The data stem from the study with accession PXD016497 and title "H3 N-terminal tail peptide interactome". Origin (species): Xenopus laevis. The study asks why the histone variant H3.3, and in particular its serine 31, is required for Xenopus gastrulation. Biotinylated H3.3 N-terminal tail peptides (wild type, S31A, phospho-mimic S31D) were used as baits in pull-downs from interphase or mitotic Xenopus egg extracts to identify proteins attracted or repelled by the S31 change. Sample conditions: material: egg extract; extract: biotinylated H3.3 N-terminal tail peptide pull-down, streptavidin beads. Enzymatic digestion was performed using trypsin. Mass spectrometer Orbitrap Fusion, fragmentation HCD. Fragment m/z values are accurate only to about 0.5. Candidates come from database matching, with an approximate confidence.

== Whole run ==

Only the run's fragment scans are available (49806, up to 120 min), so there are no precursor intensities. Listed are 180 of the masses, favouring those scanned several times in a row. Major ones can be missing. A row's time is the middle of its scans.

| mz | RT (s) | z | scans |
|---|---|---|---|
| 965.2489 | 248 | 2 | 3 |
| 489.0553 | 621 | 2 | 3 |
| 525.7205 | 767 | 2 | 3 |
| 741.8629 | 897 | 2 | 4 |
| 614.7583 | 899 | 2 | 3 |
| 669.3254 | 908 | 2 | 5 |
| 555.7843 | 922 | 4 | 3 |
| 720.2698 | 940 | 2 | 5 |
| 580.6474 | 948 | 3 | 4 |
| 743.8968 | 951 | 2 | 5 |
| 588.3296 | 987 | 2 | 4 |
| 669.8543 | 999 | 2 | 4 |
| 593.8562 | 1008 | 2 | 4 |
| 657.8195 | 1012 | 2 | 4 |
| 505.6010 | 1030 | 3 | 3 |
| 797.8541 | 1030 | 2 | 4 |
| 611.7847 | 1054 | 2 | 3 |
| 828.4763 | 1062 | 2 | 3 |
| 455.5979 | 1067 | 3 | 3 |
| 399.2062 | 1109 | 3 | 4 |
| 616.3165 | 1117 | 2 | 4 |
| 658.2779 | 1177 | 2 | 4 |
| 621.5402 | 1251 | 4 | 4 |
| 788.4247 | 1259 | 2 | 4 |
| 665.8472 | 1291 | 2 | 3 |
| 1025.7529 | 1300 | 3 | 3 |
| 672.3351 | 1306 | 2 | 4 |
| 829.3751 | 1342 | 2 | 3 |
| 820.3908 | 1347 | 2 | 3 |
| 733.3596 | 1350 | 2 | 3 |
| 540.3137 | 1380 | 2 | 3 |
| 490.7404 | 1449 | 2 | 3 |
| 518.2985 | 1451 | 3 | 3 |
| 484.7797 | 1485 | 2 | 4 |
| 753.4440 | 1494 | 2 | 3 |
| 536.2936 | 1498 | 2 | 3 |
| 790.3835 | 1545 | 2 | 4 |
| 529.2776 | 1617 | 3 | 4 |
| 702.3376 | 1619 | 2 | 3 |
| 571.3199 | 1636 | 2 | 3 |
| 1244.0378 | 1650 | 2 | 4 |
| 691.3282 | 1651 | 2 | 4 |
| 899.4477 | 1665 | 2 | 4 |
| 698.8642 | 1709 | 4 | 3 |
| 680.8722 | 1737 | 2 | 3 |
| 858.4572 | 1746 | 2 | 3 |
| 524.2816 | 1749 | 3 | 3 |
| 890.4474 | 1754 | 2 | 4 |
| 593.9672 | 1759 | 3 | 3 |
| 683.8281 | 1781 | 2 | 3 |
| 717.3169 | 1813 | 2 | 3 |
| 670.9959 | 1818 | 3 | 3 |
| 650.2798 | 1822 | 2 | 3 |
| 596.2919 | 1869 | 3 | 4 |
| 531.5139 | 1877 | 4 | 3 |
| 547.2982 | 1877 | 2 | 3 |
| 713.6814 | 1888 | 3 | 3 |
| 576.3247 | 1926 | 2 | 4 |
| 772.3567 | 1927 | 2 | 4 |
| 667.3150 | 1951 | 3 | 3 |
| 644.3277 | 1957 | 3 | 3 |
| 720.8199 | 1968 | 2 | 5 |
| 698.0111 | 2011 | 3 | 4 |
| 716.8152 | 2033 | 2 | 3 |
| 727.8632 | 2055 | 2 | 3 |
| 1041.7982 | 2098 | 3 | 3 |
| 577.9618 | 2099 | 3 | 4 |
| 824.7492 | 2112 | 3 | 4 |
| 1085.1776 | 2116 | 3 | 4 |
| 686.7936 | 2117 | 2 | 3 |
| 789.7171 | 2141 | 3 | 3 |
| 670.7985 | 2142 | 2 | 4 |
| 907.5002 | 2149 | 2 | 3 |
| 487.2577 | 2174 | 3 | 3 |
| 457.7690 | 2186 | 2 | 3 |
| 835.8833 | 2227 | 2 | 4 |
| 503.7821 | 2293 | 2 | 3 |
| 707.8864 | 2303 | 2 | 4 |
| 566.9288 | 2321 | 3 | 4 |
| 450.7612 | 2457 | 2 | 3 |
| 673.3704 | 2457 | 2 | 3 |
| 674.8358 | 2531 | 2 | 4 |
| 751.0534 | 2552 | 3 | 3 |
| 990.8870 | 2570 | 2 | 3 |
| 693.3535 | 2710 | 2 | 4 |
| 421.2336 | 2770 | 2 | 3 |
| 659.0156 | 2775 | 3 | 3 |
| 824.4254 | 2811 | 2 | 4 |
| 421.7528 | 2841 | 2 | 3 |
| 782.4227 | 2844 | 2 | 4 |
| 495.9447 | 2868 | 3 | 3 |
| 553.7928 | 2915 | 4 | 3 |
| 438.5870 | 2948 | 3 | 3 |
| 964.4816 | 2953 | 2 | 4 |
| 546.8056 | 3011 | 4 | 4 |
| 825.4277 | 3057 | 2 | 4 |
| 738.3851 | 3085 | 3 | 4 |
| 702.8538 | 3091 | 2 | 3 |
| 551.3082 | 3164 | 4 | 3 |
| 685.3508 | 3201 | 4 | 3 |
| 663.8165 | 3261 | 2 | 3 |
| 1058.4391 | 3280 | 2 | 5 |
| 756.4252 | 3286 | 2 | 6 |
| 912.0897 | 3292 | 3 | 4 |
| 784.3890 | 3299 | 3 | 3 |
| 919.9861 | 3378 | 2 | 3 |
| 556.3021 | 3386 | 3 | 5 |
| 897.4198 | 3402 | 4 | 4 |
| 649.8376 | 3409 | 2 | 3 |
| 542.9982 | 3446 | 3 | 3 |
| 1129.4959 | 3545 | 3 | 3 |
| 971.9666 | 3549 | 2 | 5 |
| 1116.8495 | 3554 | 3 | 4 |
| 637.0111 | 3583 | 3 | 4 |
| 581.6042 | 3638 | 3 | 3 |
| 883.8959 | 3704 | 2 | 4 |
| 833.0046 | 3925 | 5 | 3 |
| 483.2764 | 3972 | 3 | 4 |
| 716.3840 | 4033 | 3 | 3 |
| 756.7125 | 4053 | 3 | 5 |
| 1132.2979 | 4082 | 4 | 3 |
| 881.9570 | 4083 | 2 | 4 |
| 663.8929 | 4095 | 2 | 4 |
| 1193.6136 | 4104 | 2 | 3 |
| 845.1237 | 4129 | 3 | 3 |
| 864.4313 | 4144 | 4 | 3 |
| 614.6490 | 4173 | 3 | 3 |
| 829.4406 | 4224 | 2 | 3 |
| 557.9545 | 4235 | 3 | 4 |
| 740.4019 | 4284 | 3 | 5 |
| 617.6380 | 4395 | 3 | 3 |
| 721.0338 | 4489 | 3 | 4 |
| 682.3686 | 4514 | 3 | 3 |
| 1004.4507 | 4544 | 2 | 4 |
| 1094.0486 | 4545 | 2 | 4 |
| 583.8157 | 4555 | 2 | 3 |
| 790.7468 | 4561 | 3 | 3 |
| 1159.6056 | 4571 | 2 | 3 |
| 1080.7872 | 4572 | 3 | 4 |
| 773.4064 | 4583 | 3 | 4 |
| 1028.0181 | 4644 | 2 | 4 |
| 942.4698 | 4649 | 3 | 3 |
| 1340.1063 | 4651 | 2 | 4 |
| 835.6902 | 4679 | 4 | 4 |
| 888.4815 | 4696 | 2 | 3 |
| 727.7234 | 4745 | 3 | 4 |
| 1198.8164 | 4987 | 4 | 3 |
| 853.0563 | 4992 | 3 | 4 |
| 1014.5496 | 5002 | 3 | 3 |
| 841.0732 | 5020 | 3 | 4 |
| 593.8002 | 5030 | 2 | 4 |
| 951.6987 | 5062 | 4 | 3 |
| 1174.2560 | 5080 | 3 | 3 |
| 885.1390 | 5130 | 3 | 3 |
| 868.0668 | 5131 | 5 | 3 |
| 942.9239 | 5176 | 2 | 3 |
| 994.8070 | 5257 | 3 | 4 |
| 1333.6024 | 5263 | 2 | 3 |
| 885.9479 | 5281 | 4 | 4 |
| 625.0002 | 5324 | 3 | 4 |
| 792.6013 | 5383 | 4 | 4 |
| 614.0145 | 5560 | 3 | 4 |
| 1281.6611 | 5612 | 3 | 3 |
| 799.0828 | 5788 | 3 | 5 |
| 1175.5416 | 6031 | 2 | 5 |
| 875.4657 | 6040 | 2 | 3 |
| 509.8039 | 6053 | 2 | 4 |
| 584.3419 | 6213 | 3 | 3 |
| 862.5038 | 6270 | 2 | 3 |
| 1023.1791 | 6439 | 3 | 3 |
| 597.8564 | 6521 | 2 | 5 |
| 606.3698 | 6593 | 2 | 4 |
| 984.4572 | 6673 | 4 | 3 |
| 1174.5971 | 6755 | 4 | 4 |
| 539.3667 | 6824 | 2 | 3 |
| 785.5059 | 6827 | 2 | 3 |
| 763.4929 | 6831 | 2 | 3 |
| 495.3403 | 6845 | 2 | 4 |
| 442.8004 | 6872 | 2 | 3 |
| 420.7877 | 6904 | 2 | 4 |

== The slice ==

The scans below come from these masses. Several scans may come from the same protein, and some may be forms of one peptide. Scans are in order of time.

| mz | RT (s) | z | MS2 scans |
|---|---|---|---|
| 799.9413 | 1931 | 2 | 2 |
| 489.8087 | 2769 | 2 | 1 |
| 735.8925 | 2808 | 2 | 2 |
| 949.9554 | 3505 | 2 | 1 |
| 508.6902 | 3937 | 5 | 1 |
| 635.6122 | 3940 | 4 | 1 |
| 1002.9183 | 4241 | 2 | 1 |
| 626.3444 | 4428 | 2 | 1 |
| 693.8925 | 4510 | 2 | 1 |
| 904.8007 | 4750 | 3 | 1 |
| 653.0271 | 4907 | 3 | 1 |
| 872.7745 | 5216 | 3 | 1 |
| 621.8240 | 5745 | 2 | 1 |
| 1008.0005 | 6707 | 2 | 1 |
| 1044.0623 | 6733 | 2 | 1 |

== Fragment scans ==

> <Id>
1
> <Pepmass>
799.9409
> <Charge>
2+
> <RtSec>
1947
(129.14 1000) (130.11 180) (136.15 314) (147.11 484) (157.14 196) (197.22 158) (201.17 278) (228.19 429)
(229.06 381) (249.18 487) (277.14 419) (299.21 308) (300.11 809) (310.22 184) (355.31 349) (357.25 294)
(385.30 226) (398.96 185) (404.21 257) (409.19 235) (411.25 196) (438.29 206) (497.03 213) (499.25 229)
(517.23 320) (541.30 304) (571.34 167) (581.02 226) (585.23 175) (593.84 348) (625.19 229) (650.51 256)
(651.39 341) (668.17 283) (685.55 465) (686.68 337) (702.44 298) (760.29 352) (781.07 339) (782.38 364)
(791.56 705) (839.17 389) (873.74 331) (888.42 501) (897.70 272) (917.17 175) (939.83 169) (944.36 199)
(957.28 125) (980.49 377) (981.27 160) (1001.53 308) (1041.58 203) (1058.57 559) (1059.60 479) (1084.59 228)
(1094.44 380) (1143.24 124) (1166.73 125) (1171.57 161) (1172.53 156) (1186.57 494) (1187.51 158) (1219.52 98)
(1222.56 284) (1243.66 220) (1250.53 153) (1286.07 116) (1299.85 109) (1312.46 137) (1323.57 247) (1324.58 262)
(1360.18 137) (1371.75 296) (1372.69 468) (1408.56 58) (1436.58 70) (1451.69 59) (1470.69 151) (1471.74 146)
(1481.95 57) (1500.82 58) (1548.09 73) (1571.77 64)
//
Peak labels: 147.11 (y1), 517.23 (y4), 760.29 (y7), 873.74 (y8), 944.36 (y9), 1058.57 (y10), 1171.57 (y11), 1371.75 (y13), 1470.69 (y14), 228.19 (b2), 357.25 (b3), 541.30 (b5), 1324.58 (b13), 129.14 (y1-H2O), 499.25 (y4-H2O), 1041.58 (y10-NH3), 411.25 (b4-NH3), 1471.74 (y14 isotope)
Possible sequences:
* KVEAINALGEGELQK 0.98

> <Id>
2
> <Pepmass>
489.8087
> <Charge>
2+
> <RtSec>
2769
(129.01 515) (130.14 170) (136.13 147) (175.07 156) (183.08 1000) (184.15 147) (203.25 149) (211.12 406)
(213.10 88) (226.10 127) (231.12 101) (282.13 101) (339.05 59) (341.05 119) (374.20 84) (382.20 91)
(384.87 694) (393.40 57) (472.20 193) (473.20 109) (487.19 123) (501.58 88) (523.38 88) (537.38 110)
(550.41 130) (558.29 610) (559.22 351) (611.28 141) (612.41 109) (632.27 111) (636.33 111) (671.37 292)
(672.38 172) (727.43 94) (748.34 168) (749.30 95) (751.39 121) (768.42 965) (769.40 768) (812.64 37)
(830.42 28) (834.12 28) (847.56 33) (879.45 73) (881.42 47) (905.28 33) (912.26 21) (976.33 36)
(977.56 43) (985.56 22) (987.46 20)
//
Peak labels: 175.07 (y1), 374.20 (y3), 487.19 (y4), 558.29 (y5), 671.37 (y6), 768.42 (y7), 384.87 (y7 2+), 881.42 (y8), 211.12 (b2), 751.39 (y7-NH3), 183.08 (a2)
Possible sequences:
* PLPLALQAR 0.99

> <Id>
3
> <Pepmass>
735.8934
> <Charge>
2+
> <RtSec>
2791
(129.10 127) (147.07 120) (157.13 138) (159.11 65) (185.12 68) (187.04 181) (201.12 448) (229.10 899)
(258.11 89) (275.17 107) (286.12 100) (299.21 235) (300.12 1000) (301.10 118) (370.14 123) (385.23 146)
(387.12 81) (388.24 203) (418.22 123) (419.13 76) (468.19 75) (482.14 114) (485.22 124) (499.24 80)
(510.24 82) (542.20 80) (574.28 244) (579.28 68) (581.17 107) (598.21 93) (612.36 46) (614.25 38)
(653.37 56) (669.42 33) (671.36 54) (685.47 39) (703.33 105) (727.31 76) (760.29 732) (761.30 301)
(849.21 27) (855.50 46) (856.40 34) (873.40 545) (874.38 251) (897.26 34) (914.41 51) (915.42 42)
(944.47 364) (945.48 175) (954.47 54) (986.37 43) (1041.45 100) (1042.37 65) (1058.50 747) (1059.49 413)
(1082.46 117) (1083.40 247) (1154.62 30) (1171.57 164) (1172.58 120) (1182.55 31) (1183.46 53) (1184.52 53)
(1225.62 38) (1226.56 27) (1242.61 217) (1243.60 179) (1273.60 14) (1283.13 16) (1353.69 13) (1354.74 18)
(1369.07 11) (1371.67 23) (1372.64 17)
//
Against scan 1, the neutral mass is about 128.10 Da lighter. The peaks in common include that scan's y1, y7, y8, y9, y10, y11 and y13. Shifted by that mass: that scan's b3 to 229.10 (b2 here).
Peak labels: 147.07 (y1), 275.17 (y2), 388.24 (y3), 574.28 (y5), 703.33 (y6), 760.29 (y7), 873.40 (y8), 944.47 (y9), 1058.50 (y10), 1171.57 (y11), 1242.61 (y12), 1371.67 (y13), 229.10 (b2), 300.12 (b3), 598.21 (b6), 954.47 (b10), 1083.40 (b11), 129.10 (y1-H2O), 258.11 (y2-NH3), 370.14 (y3-H2O), 855.50 (y8-H2O), 1041.45 (y10-NH3), 1154.62 (y11-NH3), 1225.62 (y12-NH3), 1353.69 (y13-H2O), 1354.74 (y13-NH3), 510.24 (b5-NH3), 581.17 (b6-NH3), 201.12 (a2), 385.23 (a4), 761.30 (y7 isotope), 874.38 (y8 isotope), 945.48 (y9 isotope), 1042.37 (y10-NH3 isotope), 1059.49 (y10 isotope), 1172.58 (y11 isotope), 1226.56 (y12-NH3 isotope), 1243.60 (y12 isotope), 1372.64 (y13 isotope)
Possible sequences:
* VEAINALGEGELQK 0.99

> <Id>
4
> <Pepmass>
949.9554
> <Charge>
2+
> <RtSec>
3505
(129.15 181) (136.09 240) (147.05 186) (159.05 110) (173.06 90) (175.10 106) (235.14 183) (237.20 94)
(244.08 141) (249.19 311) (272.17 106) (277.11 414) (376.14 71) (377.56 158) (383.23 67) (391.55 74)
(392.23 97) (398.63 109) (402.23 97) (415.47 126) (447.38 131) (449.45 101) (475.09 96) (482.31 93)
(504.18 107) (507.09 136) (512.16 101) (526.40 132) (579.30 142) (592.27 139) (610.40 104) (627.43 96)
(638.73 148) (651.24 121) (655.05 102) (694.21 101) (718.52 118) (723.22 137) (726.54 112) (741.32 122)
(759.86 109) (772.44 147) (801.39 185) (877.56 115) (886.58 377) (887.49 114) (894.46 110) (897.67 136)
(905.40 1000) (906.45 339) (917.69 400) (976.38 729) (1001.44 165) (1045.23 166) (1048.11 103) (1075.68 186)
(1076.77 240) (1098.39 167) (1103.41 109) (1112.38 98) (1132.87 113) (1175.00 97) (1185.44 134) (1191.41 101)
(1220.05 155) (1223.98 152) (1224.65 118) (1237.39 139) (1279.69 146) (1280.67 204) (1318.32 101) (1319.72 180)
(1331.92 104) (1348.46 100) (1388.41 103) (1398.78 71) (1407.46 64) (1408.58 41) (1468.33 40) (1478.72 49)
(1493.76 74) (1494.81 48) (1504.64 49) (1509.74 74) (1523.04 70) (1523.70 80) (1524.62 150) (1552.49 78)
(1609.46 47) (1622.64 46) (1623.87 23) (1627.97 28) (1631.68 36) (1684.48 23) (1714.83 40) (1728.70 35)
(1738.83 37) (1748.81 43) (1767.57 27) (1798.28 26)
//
Peak labels: 147.05 (y1), 392.23 (y4), 592.27 (y6), 905.40 (y9), 976.38 (y10), 1279.69 (y13), 1523.70 (y15), 1622.64 (y16), 277.11 (b2), 376.14 (b3), 723.22 (b6), 129.15 (y1-H2O), 249.19 (a2), 136.09 (immonium Y), 906.45 (y9 isotope)
Possible sequences:
* IYVDECTVAPTDSLSSAK 0.99

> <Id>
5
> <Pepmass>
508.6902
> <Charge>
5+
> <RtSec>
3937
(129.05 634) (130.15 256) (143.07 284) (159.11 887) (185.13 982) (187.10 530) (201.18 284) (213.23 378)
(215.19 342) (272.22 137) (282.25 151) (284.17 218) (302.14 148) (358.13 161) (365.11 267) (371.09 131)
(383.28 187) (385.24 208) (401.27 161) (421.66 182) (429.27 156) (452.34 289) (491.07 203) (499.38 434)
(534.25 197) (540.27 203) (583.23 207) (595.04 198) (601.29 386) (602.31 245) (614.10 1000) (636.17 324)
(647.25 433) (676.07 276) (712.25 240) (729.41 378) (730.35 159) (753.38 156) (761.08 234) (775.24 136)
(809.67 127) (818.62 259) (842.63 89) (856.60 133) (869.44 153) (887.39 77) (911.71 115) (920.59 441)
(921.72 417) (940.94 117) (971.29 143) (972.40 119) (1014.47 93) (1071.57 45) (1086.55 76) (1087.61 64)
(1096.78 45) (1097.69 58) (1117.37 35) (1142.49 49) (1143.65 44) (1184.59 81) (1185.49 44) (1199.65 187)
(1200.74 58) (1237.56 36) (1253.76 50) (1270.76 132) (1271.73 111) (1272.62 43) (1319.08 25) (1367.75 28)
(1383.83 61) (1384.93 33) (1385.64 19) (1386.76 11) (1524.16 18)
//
Peak labels: 159.11 (y3 2+), 729.41 (y6), 365.11 (y6 2+), 842.63 (y7), 421.66 (y7 2+), 1086.55 (y9), 1199.65 (y10), 1270.76 (y11), 636.17 (y11 2+), 1383.83 (y12), 761.08 (y13 2+), 818.62 (y14 2+), 595.04 (y15 3+), 920.59 (y16 2+), 614.10 (y16 3+), 676.07 (y18 3+), 213.23 (b2), 401.27 (b4), 129.05 (y1-H2O), 1253.76 (y11-NH3), 282.25 (b3-H2O), 383.28 (b4-H2O), 185.13 (a2), 272.22 (a3), 583.23 (b6-H2O or y5-H2O), 601.29 (y5 or b6), 647.25 (y17 3+ or b18 3+), 730.35 (y6 isotope), 1087.61 (y9 isotope), 1200.74 (y10 isotope), 1271.73 (y11 isotope), 1384.93 (y12 isotope)
Possible sequences:
* VISTLSVGFDHLALDEIKQRGIK 0.99

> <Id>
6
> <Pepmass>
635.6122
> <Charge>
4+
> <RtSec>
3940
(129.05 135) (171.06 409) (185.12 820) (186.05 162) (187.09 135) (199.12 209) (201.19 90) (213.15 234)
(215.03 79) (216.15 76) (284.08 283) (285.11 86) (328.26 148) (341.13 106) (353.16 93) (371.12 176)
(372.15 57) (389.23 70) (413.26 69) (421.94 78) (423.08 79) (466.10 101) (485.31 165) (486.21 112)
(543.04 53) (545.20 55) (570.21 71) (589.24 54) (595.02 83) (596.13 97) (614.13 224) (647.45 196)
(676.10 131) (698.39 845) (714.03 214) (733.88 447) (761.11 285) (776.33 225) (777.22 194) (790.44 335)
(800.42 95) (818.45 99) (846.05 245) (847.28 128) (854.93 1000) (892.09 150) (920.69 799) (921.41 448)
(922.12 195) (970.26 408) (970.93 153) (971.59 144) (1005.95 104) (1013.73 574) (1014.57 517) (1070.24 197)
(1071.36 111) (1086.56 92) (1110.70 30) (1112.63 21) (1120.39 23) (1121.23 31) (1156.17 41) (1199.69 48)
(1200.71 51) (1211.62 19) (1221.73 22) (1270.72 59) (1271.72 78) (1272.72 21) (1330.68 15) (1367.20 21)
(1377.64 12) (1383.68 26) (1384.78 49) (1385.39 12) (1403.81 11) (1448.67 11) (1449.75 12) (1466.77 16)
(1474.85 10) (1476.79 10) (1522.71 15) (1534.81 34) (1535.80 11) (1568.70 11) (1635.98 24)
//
The same neutral mass as scan 5, at another charge and at about the same time. Shared peaks include that scan's y11, y12, y13 2+, y14 2+, y15 3+, y16 2+, y16 3+ and y18 3+.
Peak labels: 421.94 (y7 2+), 971.59 (y8), 1086.56 (y9), 1199.69 (y10), 1270.72 (y11), 1383.68 (y12), 761.11 (y13 2+), 1635.98 (y14), 818.45 (y14 2+), 892.09 (y15 2+), 595.02 (y15 3+), 920.69 (y16 2+), 614.13 (y16 3+), 1013.73 (y18 2+), 676.10 (y18 3+), 1070.24 (y19 2+), 714.03 (y19 3+), 213.15 (b2), 1568.70 (b15), 129.05 (y1-H2O), 185.12 (a2), 647.45 (y17 3+ or b18 3+), 970.26 (y17 2+ or b18 2+)
Possible sequences:
* VISTLSVGFDHLALDEIKQRGIK 0.99

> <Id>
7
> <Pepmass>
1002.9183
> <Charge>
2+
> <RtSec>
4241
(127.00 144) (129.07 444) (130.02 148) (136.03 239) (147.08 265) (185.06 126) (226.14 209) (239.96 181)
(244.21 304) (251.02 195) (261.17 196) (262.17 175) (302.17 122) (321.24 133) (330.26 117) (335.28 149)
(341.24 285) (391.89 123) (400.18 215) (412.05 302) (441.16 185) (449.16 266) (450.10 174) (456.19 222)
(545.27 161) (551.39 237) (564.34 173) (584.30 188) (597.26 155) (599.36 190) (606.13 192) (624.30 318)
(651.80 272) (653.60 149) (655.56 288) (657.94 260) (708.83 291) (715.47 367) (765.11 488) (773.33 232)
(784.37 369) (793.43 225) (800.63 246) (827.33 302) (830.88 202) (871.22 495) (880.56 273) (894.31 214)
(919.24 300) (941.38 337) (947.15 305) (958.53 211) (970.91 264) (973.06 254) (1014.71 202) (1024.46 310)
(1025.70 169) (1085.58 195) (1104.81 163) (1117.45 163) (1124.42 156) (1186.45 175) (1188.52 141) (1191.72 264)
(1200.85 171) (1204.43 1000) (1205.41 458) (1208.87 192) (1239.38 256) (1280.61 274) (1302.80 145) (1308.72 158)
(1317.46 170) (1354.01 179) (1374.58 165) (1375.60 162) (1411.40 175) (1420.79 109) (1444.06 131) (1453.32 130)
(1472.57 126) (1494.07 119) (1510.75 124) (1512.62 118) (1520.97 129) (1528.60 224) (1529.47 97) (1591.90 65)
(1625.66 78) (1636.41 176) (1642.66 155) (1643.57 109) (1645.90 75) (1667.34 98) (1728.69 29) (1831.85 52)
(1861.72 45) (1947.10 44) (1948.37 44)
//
Peak labels: 147.08 (y1), 261.17 (y2), 449.16 (y4), 784.37 (y7), 871.22 (y8), 1117.45 (y10), 1204.43 (y11), 1317.46 (y12), 1374.58 (y13), 1528.60 (y15), 765.11 (y15 2+), 793.43 (y16 2+), 1642.66 (y17), 129.07 (y1-H2O), 1186.45 (y11-H2O), 1625.66 (y17-NH3), 127.00 (b2-H2O), 773.33 (a10), 1205.41 (y11 isotope), 1375.60 (y13 isotope), 1529.47 (y15 isotope), 1643.57 (y17 isotope)
Possible sequences:
* GSSMGGPGGISMDSMGFGMNK 0.99

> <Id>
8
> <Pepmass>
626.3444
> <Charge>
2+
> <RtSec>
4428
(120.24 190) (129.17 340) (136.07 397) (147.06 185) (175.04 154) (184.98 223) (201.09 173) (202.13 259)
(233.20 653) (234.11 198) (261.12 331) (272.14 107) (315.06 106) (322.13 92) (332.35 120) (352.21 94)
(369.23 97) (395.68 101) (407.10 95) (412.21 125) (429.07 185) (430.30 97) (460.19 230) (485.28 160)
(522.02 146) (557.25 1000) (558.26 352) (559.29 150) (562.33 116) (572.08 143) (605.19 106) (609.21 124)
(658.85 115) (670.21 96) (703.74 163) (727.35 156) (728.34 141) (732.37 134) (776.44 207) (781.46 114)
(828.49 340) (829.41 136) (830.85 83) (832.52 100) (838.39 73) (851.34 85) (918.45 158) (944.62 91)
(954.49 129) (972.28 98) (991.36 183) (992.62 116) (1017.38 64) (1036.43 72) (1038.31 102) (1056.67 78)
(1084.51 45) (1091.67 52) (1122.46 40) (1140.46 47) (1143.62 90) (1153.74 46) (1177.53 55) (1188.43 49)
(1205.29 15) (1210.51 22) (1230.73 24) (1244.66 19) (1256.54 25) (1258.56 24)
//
Peak labels: 147.06 (y1), 460.19 (y4), 557.25 (y5), 670.21 (y6), 727.35 (y7), 828.49 (y8), 991.36 (y9), 261.12 (b2), 129.17 (y1-H2O), 233.20 (a2), 136.07 (immonium Y), 558.26 (y5 isotope), 829.41 (y8 isotope)
Possible sequences:
* FLYTGIPPCLK 0.99

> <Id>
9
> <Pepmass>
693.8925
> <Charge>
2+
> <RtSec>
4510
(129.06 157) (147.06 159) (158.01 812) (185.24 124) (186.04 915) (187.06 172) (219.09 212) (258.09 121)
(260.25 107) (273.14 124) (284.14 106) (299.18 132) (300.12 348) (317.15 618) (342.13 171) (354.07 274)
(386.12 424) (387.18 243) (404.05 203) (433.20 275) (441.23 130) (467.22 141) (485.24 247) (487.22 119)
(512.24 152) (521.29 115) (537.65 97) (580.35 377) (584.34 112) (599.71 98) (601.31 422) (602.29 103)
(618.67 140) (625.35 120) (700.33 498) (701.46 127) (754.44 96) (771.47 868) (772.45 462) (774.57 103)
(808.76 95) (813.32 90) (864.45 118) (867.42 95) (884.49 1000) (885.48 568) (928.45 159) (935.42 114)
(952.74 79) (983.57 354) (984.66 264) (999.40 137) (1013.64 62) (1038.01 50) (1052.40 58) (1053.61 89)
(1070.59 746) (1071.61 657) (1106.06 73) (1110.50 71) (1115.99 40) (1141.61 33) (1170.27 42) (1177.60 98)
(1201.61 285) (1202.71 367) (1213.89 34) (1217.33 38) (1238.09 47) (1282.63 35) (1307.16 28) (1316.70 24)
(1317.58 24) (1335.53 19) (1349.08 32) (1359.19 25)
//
Peak labels: 147.06 (y1), 260.25 (y2), 487.22 (y4), 601.31 (y5), 700.33 (y6), 771.47 (y7), 884.49 (y8), 983.57 (y9), 1070.59 (y10), 1201.61 (y11), 186.04 (b2), 317.15 (b3), 404.05 (b4), 129.06 (y1-H2O), 584.34 (y5-NH3), 754.44 (y7-NH3), 1053.61 (y10-NH3), 299.18 (b3-H2O), 300.12 (b3-NH3), 485.24 (b5-H2O), 1110.50 (b11-NH3), 158.01 (a2), 386.12 (b4-H2O or y7 2+), 602.29 (y5 isotope), 701.46 (y6 isotope), 772.45 (y7 isotope), 885.48 (y8 isotope), 984.66 (y9 isotope)
Possible sequences:
* NAMSVLAVNNLLK 0.99

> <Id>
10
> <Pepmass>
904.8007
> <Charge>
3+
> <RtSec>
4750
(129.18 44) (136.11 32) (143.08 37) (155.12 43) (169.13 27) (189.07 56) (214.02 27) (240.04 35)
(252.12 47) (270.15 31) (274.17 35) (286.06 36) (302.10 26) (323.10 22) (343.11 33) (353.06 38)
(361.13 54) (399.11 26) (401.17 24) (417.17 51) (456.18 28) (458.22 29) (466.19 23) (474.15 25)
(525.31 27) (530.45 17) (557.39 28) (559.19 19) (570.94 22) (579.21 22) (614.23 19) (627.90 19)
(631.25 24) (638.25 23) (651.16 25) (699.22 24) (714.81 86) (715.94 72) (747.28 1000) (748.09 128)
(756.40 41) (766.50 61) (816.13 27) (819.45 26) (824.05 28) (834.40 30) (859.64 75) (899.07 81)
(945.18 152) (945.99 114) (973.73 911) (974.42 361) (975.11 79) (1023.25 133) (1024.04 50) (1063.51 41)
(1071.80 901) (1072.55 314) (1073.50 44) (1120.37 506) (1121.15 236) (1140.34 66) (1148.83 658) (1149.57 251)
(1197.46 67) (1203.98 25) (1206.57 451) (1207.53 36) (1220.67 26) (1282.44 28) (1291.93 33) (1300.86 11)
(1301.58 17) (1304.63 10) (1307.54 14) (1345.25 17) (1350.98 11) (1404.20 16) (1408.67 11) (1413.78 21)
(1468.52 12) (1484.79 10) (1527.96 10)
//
Peak labels: 756.40 (y8), 816.13 (y16 2+), 859.64 (y17 2+), 945.18 (y19 2+), 973.73 (y20 2+), 1023.25 (y21 2+), 1071.80 (y22 2+), 714.81 (y22 3+), 1120.37 (y23 2+), 747.28 (y23 3+), 1148.83 (y24 2+), 1206.57 (y25 2+), 189.07 (b2), 302.10 (b3), 417.17 (b4), 474.15 (b5), 1413.78 (y14-NH3), 399.11 (b4-H2O), 456.18 (b5-H2O), 274.17 (a3), 899.07 (precursor-H2O 3+)
Possible sequences:
* MGIDGPPVGGNSSLGSINRFPSGLGLGR 0.90

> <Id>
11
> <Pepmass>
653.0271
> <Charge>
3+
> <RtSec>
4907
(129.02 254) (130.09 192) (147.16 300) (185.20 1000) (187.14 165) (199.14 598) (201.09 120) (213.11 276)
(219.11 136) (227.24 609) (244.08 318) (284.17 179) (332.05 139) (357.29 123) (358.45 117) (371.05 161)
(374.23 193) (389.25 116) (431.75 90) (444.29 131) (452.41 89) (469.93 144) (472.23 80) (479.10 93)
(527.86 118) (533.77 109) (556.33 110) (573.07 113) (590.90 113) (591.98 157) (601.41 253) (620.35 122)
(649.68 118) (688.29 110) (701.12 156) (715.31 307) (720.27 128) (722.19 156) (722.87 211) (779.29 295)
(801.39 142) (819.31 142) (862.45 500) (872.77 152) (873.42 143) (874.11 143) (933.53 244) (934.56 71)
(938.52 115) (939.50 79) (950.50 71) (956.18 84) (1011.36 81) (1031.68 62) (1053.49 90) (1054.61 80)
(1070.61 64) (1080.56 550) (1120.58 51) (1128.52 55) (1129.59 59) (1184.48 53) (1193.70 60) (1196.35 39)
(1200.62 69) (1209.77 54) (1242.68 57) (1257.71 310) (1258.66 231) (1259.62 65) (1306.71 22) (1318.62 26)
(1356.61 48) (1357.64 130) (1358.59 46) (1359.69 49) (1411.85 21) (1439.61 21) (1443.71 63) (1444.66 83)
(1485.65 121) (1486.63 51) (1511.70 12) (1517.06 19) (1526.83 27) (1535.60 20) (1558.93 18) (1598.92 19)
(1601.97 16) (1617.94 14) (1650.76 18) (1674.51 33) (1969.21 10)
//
Relative to scan 5, the neutral mass is about 582.36 Da lighter. Recurring here: that scan's b2. Moved by the same mass, divided by the ion's charge: scan 5's y6 to 147.16 (y1 here), y11 to 688.29 (y6 here), y12 to 801.39 (y7 here), y13 2+ to 469.93 (y8 2+ here).
Peak labels: 147.16 (y1), 389.25 (y3), 688.29 (y6), 801.39 (y7), 938.52 (y8), 469.93 (y8 2+), 1053.49 (y9), 1200.62 (y10), 1257.71 (y11), 1356.61 (y12), 1443.71 (y13), 722.87 (y13 2+), 779.29 (y14 2+), 873.42 (y16 2+), 213.11 (b2), 601.41 (b6), 591.98 (y10-H2O 2+), 185.20 (a2), 620.35 (y17 3+ or y11-H2O 2+), 939.50 (y8 isotope), 1258.66 (y11 isotope)
Possible sequences:
* VISTLSVGFDHLALDEIK 0.99

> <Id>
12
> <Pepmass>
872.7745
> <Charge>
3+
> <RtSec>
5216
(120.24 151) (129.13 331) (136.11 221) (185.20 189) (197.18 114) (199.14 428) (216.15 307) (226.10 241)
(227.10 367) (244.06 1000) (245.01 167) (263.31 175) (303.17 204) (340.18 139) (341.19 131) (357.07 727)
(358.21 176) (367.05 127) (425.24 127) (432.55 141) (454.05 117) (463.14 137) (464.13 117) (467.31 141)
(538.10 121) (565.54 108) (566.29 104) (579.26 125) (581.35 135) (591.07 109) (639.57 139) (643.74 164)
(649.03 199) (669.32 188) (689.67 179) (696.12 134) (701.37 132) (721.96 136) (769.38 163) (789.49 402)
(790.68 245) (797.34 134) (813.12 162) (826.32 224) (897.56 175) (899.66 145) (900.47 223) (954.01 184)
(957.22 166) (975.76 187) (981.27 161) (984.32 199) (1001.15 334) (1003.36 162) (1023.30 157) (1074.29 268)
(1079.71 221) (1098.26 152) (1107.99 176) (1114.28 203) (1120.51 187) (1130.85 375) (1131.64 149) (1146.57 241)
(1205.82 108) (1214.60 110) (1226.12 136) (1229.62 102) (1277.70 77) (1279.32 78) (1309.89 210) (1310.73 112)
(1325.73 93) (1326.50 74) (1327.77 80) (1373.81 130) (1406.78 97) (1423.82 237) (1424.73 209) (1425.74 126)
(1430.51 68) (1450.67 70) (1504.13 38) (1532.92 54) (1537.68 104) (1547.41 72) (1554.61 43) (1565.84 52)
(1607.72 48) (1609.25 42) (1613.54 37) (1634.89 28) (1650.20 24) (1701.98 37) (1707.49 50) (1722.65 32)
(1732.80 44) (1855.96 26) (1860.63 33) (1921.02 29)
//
Peak labels: 303.17 (y2), 579.26 (y4), 789.49 (y6), 1146.57 (y9), 1423.82 (y11), 769.38 (y12 2+), 826.32 (y13 2+), 899.66 (y14 2+), 957.22 (y15 2+), 1074.29 (y17 2+), 1130.85 (y18 2+), 244.06 (b2), 357.07 (b3), 129.13 (y1-H2O), 900.47 (y7-H2O), 226.10 (b2-H2O), 227.10 (b2-NH3), 340.18 (b3-NH3), 954.01 (b16-H2O 2+), 216.15 (a2), 136.11 (immonium Y), 358.21 (b3 isotope), 790.68 (y6 isotope), 1424.73 (y11 isotope)
Possible sequences:
* NEILFSDFNINYNNEPLLYRK 0.99

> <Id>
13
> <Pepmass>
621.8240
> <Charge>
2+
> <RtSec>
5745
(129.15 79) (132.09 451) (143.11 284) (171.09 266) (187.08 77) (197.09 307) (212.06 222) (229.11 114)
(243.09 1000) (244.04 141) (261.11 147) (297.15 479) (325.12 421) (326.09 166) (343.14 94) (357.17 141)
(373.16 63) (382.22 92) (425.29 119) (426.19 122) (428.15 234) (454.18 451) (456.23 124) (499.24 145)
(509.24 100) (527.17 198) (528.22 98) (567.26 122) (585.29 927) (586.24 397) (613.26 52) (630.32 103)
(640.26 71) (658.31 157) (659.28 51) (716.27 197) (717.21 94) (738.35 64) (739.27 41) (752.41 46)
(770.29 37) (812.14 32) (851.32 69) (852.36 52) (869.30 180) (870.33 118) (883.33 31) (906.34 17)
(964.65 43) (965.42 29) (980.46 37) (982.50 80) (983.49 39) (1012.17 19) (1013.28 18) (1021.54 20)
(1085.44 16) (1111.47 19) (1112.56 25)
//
Peak labels: 132.09 (y1), 261.11 (y2), 585.29 (y6), 716.27 (y7), 171.09 (b2), 428.15 (b5), 527.17 (b6), 658.31 (b7), 869.30 (b10), 982.50 (b11), 1111.47 (b12), 243.09 (y2-H2O), 357.17 (y3-NH3), 567.26 (y6-H2O), 509.24 (b6-H2O), 640.26 (b7-H2O), 738.35 (b8-NH3), 851.32 (b10-H2O), 143.11 (a2), 499.24 (a6), 630.32 (a7), 586.24 (y6 isotope), 659.28 (b7 isotope), 717.21 (y7 isotope), 870.33 (b10 isotope)
Possible sequences:
* GLAGEVMPGGIEL 0.99

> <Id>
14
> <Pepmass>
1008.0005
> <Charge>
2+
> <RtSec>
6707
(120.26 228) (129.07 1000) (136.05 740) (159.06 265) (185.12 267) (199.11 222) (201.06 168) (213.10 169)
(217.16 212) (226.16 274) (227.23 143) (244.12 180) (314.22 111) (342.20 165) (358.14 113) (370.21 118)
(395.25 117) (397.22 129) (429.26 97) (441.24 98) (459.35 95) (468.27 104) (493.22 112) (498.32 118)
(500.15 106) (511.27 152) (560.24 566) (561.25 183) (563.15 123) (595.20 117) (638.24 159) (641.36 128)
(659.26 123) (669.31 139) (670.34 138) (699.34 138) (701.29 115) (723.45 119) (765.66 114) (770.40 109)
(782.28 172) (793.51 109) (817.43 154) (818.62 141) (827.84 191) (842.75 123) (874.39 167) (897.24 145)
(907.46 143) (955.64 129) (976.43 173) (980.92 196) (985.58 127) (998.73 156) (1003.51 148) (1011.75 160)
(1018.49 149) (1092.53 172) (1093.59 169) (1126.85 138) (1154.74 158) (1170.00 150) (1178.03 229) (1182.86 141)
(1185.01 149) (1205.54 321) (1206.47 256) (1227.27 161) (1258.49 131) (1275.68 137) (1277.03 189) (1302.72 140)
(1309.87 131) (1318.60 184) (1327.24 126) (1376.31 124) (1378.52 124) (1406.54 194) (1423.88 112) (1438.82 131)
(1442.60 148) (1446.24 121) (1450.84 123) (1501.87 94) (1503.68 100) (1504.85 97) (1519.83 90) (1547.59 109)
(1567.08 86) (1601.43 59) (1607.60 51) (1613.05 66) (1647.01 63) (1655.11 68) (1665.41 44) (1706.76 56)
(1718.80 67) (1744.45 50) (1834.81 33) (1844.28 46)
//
Peak labels: 560.24 (y6), 659.26 (y7), 817.43 (y9), 874.39 (y10), 1092.53 (y12), 1205.54 (y13), 1318.60 (y14), 511.27 (b4), 129.07 (y1-H2O), 641.36 (y7-H2O), 493.22 (b4-H2O), 669.31 (a5), 782.28 (a6), 159.06 (immonium W), 561.25 (y6 isotope), 1206.47 (y13 isotope)
Possible sequences:
* FFTDWIISMGASVPAASSK 0.90

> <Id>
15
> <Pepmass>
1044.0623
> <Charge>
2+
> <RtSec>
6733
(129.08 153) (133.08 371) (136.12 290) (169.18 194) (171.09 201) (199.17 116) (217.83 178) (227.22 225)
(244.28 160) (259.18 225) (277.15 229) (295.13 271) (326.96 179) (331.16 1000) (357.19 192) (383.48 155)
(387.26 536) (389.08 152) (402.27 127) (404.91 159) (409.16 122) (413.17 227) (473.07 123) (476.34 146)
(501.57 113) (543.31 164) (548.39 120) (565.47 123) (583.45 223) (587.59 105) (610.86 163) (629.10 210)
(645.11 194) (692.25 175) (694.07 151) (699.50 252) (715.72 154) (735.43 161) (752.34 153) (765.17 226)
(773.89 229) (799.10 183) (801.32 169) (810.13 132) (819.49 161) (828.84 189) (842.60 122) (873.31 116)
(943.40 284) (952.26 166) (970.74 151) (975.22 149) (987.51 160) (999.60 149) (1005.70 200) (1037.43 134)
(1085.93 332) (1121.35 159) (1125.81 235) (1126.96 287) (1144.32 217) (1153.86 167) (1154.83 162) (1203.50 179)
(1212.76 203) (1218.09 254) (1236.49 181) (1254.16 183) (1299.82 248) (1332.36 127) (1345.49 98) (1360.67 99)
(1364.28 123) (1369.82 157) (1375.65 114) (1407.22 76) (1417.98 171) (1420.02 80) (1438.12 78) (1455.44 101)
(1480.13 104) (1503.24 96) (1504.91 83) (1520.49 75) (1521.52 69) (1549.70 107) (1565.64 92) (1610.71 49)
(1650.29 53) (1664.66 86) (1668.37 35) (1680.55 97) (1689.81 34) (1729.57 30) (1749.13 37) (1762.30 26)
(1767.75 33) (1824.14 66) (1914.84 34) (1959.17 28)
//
Peak labels: no ion series assigned
Possible sequences: unknown

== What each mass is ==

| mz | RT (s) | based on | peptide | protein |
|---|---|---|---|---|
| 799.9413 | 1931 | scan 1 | KVEAINALGEGELQK | STI1 domain-containing protein (A0A974D4C8) |
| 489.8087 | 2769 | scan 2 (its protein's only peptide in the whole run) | PLPLALQAR | Polyglutamine-binding protein 1 (A0A974H6N4) (rests on one peptide) |
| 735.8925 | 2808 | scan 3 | VEAINALGEGELQK | STI1 domain-containing protein (A0A974D4C8) |
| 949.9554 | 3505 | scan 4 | IYVDECTVAPTDSLSSAK | ZP domain-containing protein (A0A974E2A1) |
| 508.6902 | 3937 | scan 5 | VISTLSVGFDHLALDEIKQRGIK | Glyoxylate reductase/hydroxypyruvate reductase (Q6NTT1) |
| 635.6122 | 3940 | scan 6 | VISTLSVGFDHLALDEIKQRGIK | Glyoxylate reductase/hydroxypyruvate reductase (Q6NTT1) |
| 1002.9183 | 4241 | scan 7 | GSSMGGPGGISMDSMGFGMNK | hnrnpm.L |
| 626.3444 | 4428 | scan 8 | FLYTGIPPCLK | Glyoxylate reductase/hydroxypyruvate reductase (Q6NTT1) |
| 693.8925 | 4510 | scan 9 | NAMSVLAVNNLLK | Glyoxylate reductase/hydroxypyruvate reductase (Q6NTT1) |
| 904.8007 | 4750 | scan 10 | MGIDGPPVGGNSSLGSINRFPSGLGLGR | hnrnpm.L |
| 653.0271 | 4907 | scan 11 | VISTLSVGFDHLALDEIK | Glyoxylate reductase/hydroxypyruvate reductase (Q6NTT1) |
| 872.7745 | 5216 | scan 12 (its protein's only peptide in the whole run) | NEILFSDFNINYNNEPLLYRK | thg1l.L (rests on one peptide) |
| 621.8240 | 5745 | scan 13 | GLAGEVMPGGIEL | Glyoxylate reductase/hydroxypyruvate reductase (Q6NTT1) |
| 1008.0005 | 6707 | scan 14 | FFTDWIISMGASVPAASSK | STI1 domain-containing protein (A0A974D4C8) |
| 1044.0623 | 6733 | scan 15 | unlabelled | - |

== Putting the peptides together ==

- Scans 1, 3 and 14: 3 peptides of STI1 domain-containing protein (XELAEV_18023555mg, A0A974D4C8). These scans cover residues 30-48 and 116-130 of its 376 residues.
- Scans 5, 6, 8, 9, 11 and 13: 5 peptides of Glyoxylate reductase/hydroxypyruvate reductase (LOC398508, Q6NTT1). These scans cover residues 92-114, 195-205 and 318-343 of its 343 residues.
- Scans 7 and 10: 2 peptides of Heterogeneous nuclear ribonucleoprotein M isoform X1 (hnrnpm.L, A0A1L8HW32). These scans cover residues 359-407 of its 742 residues.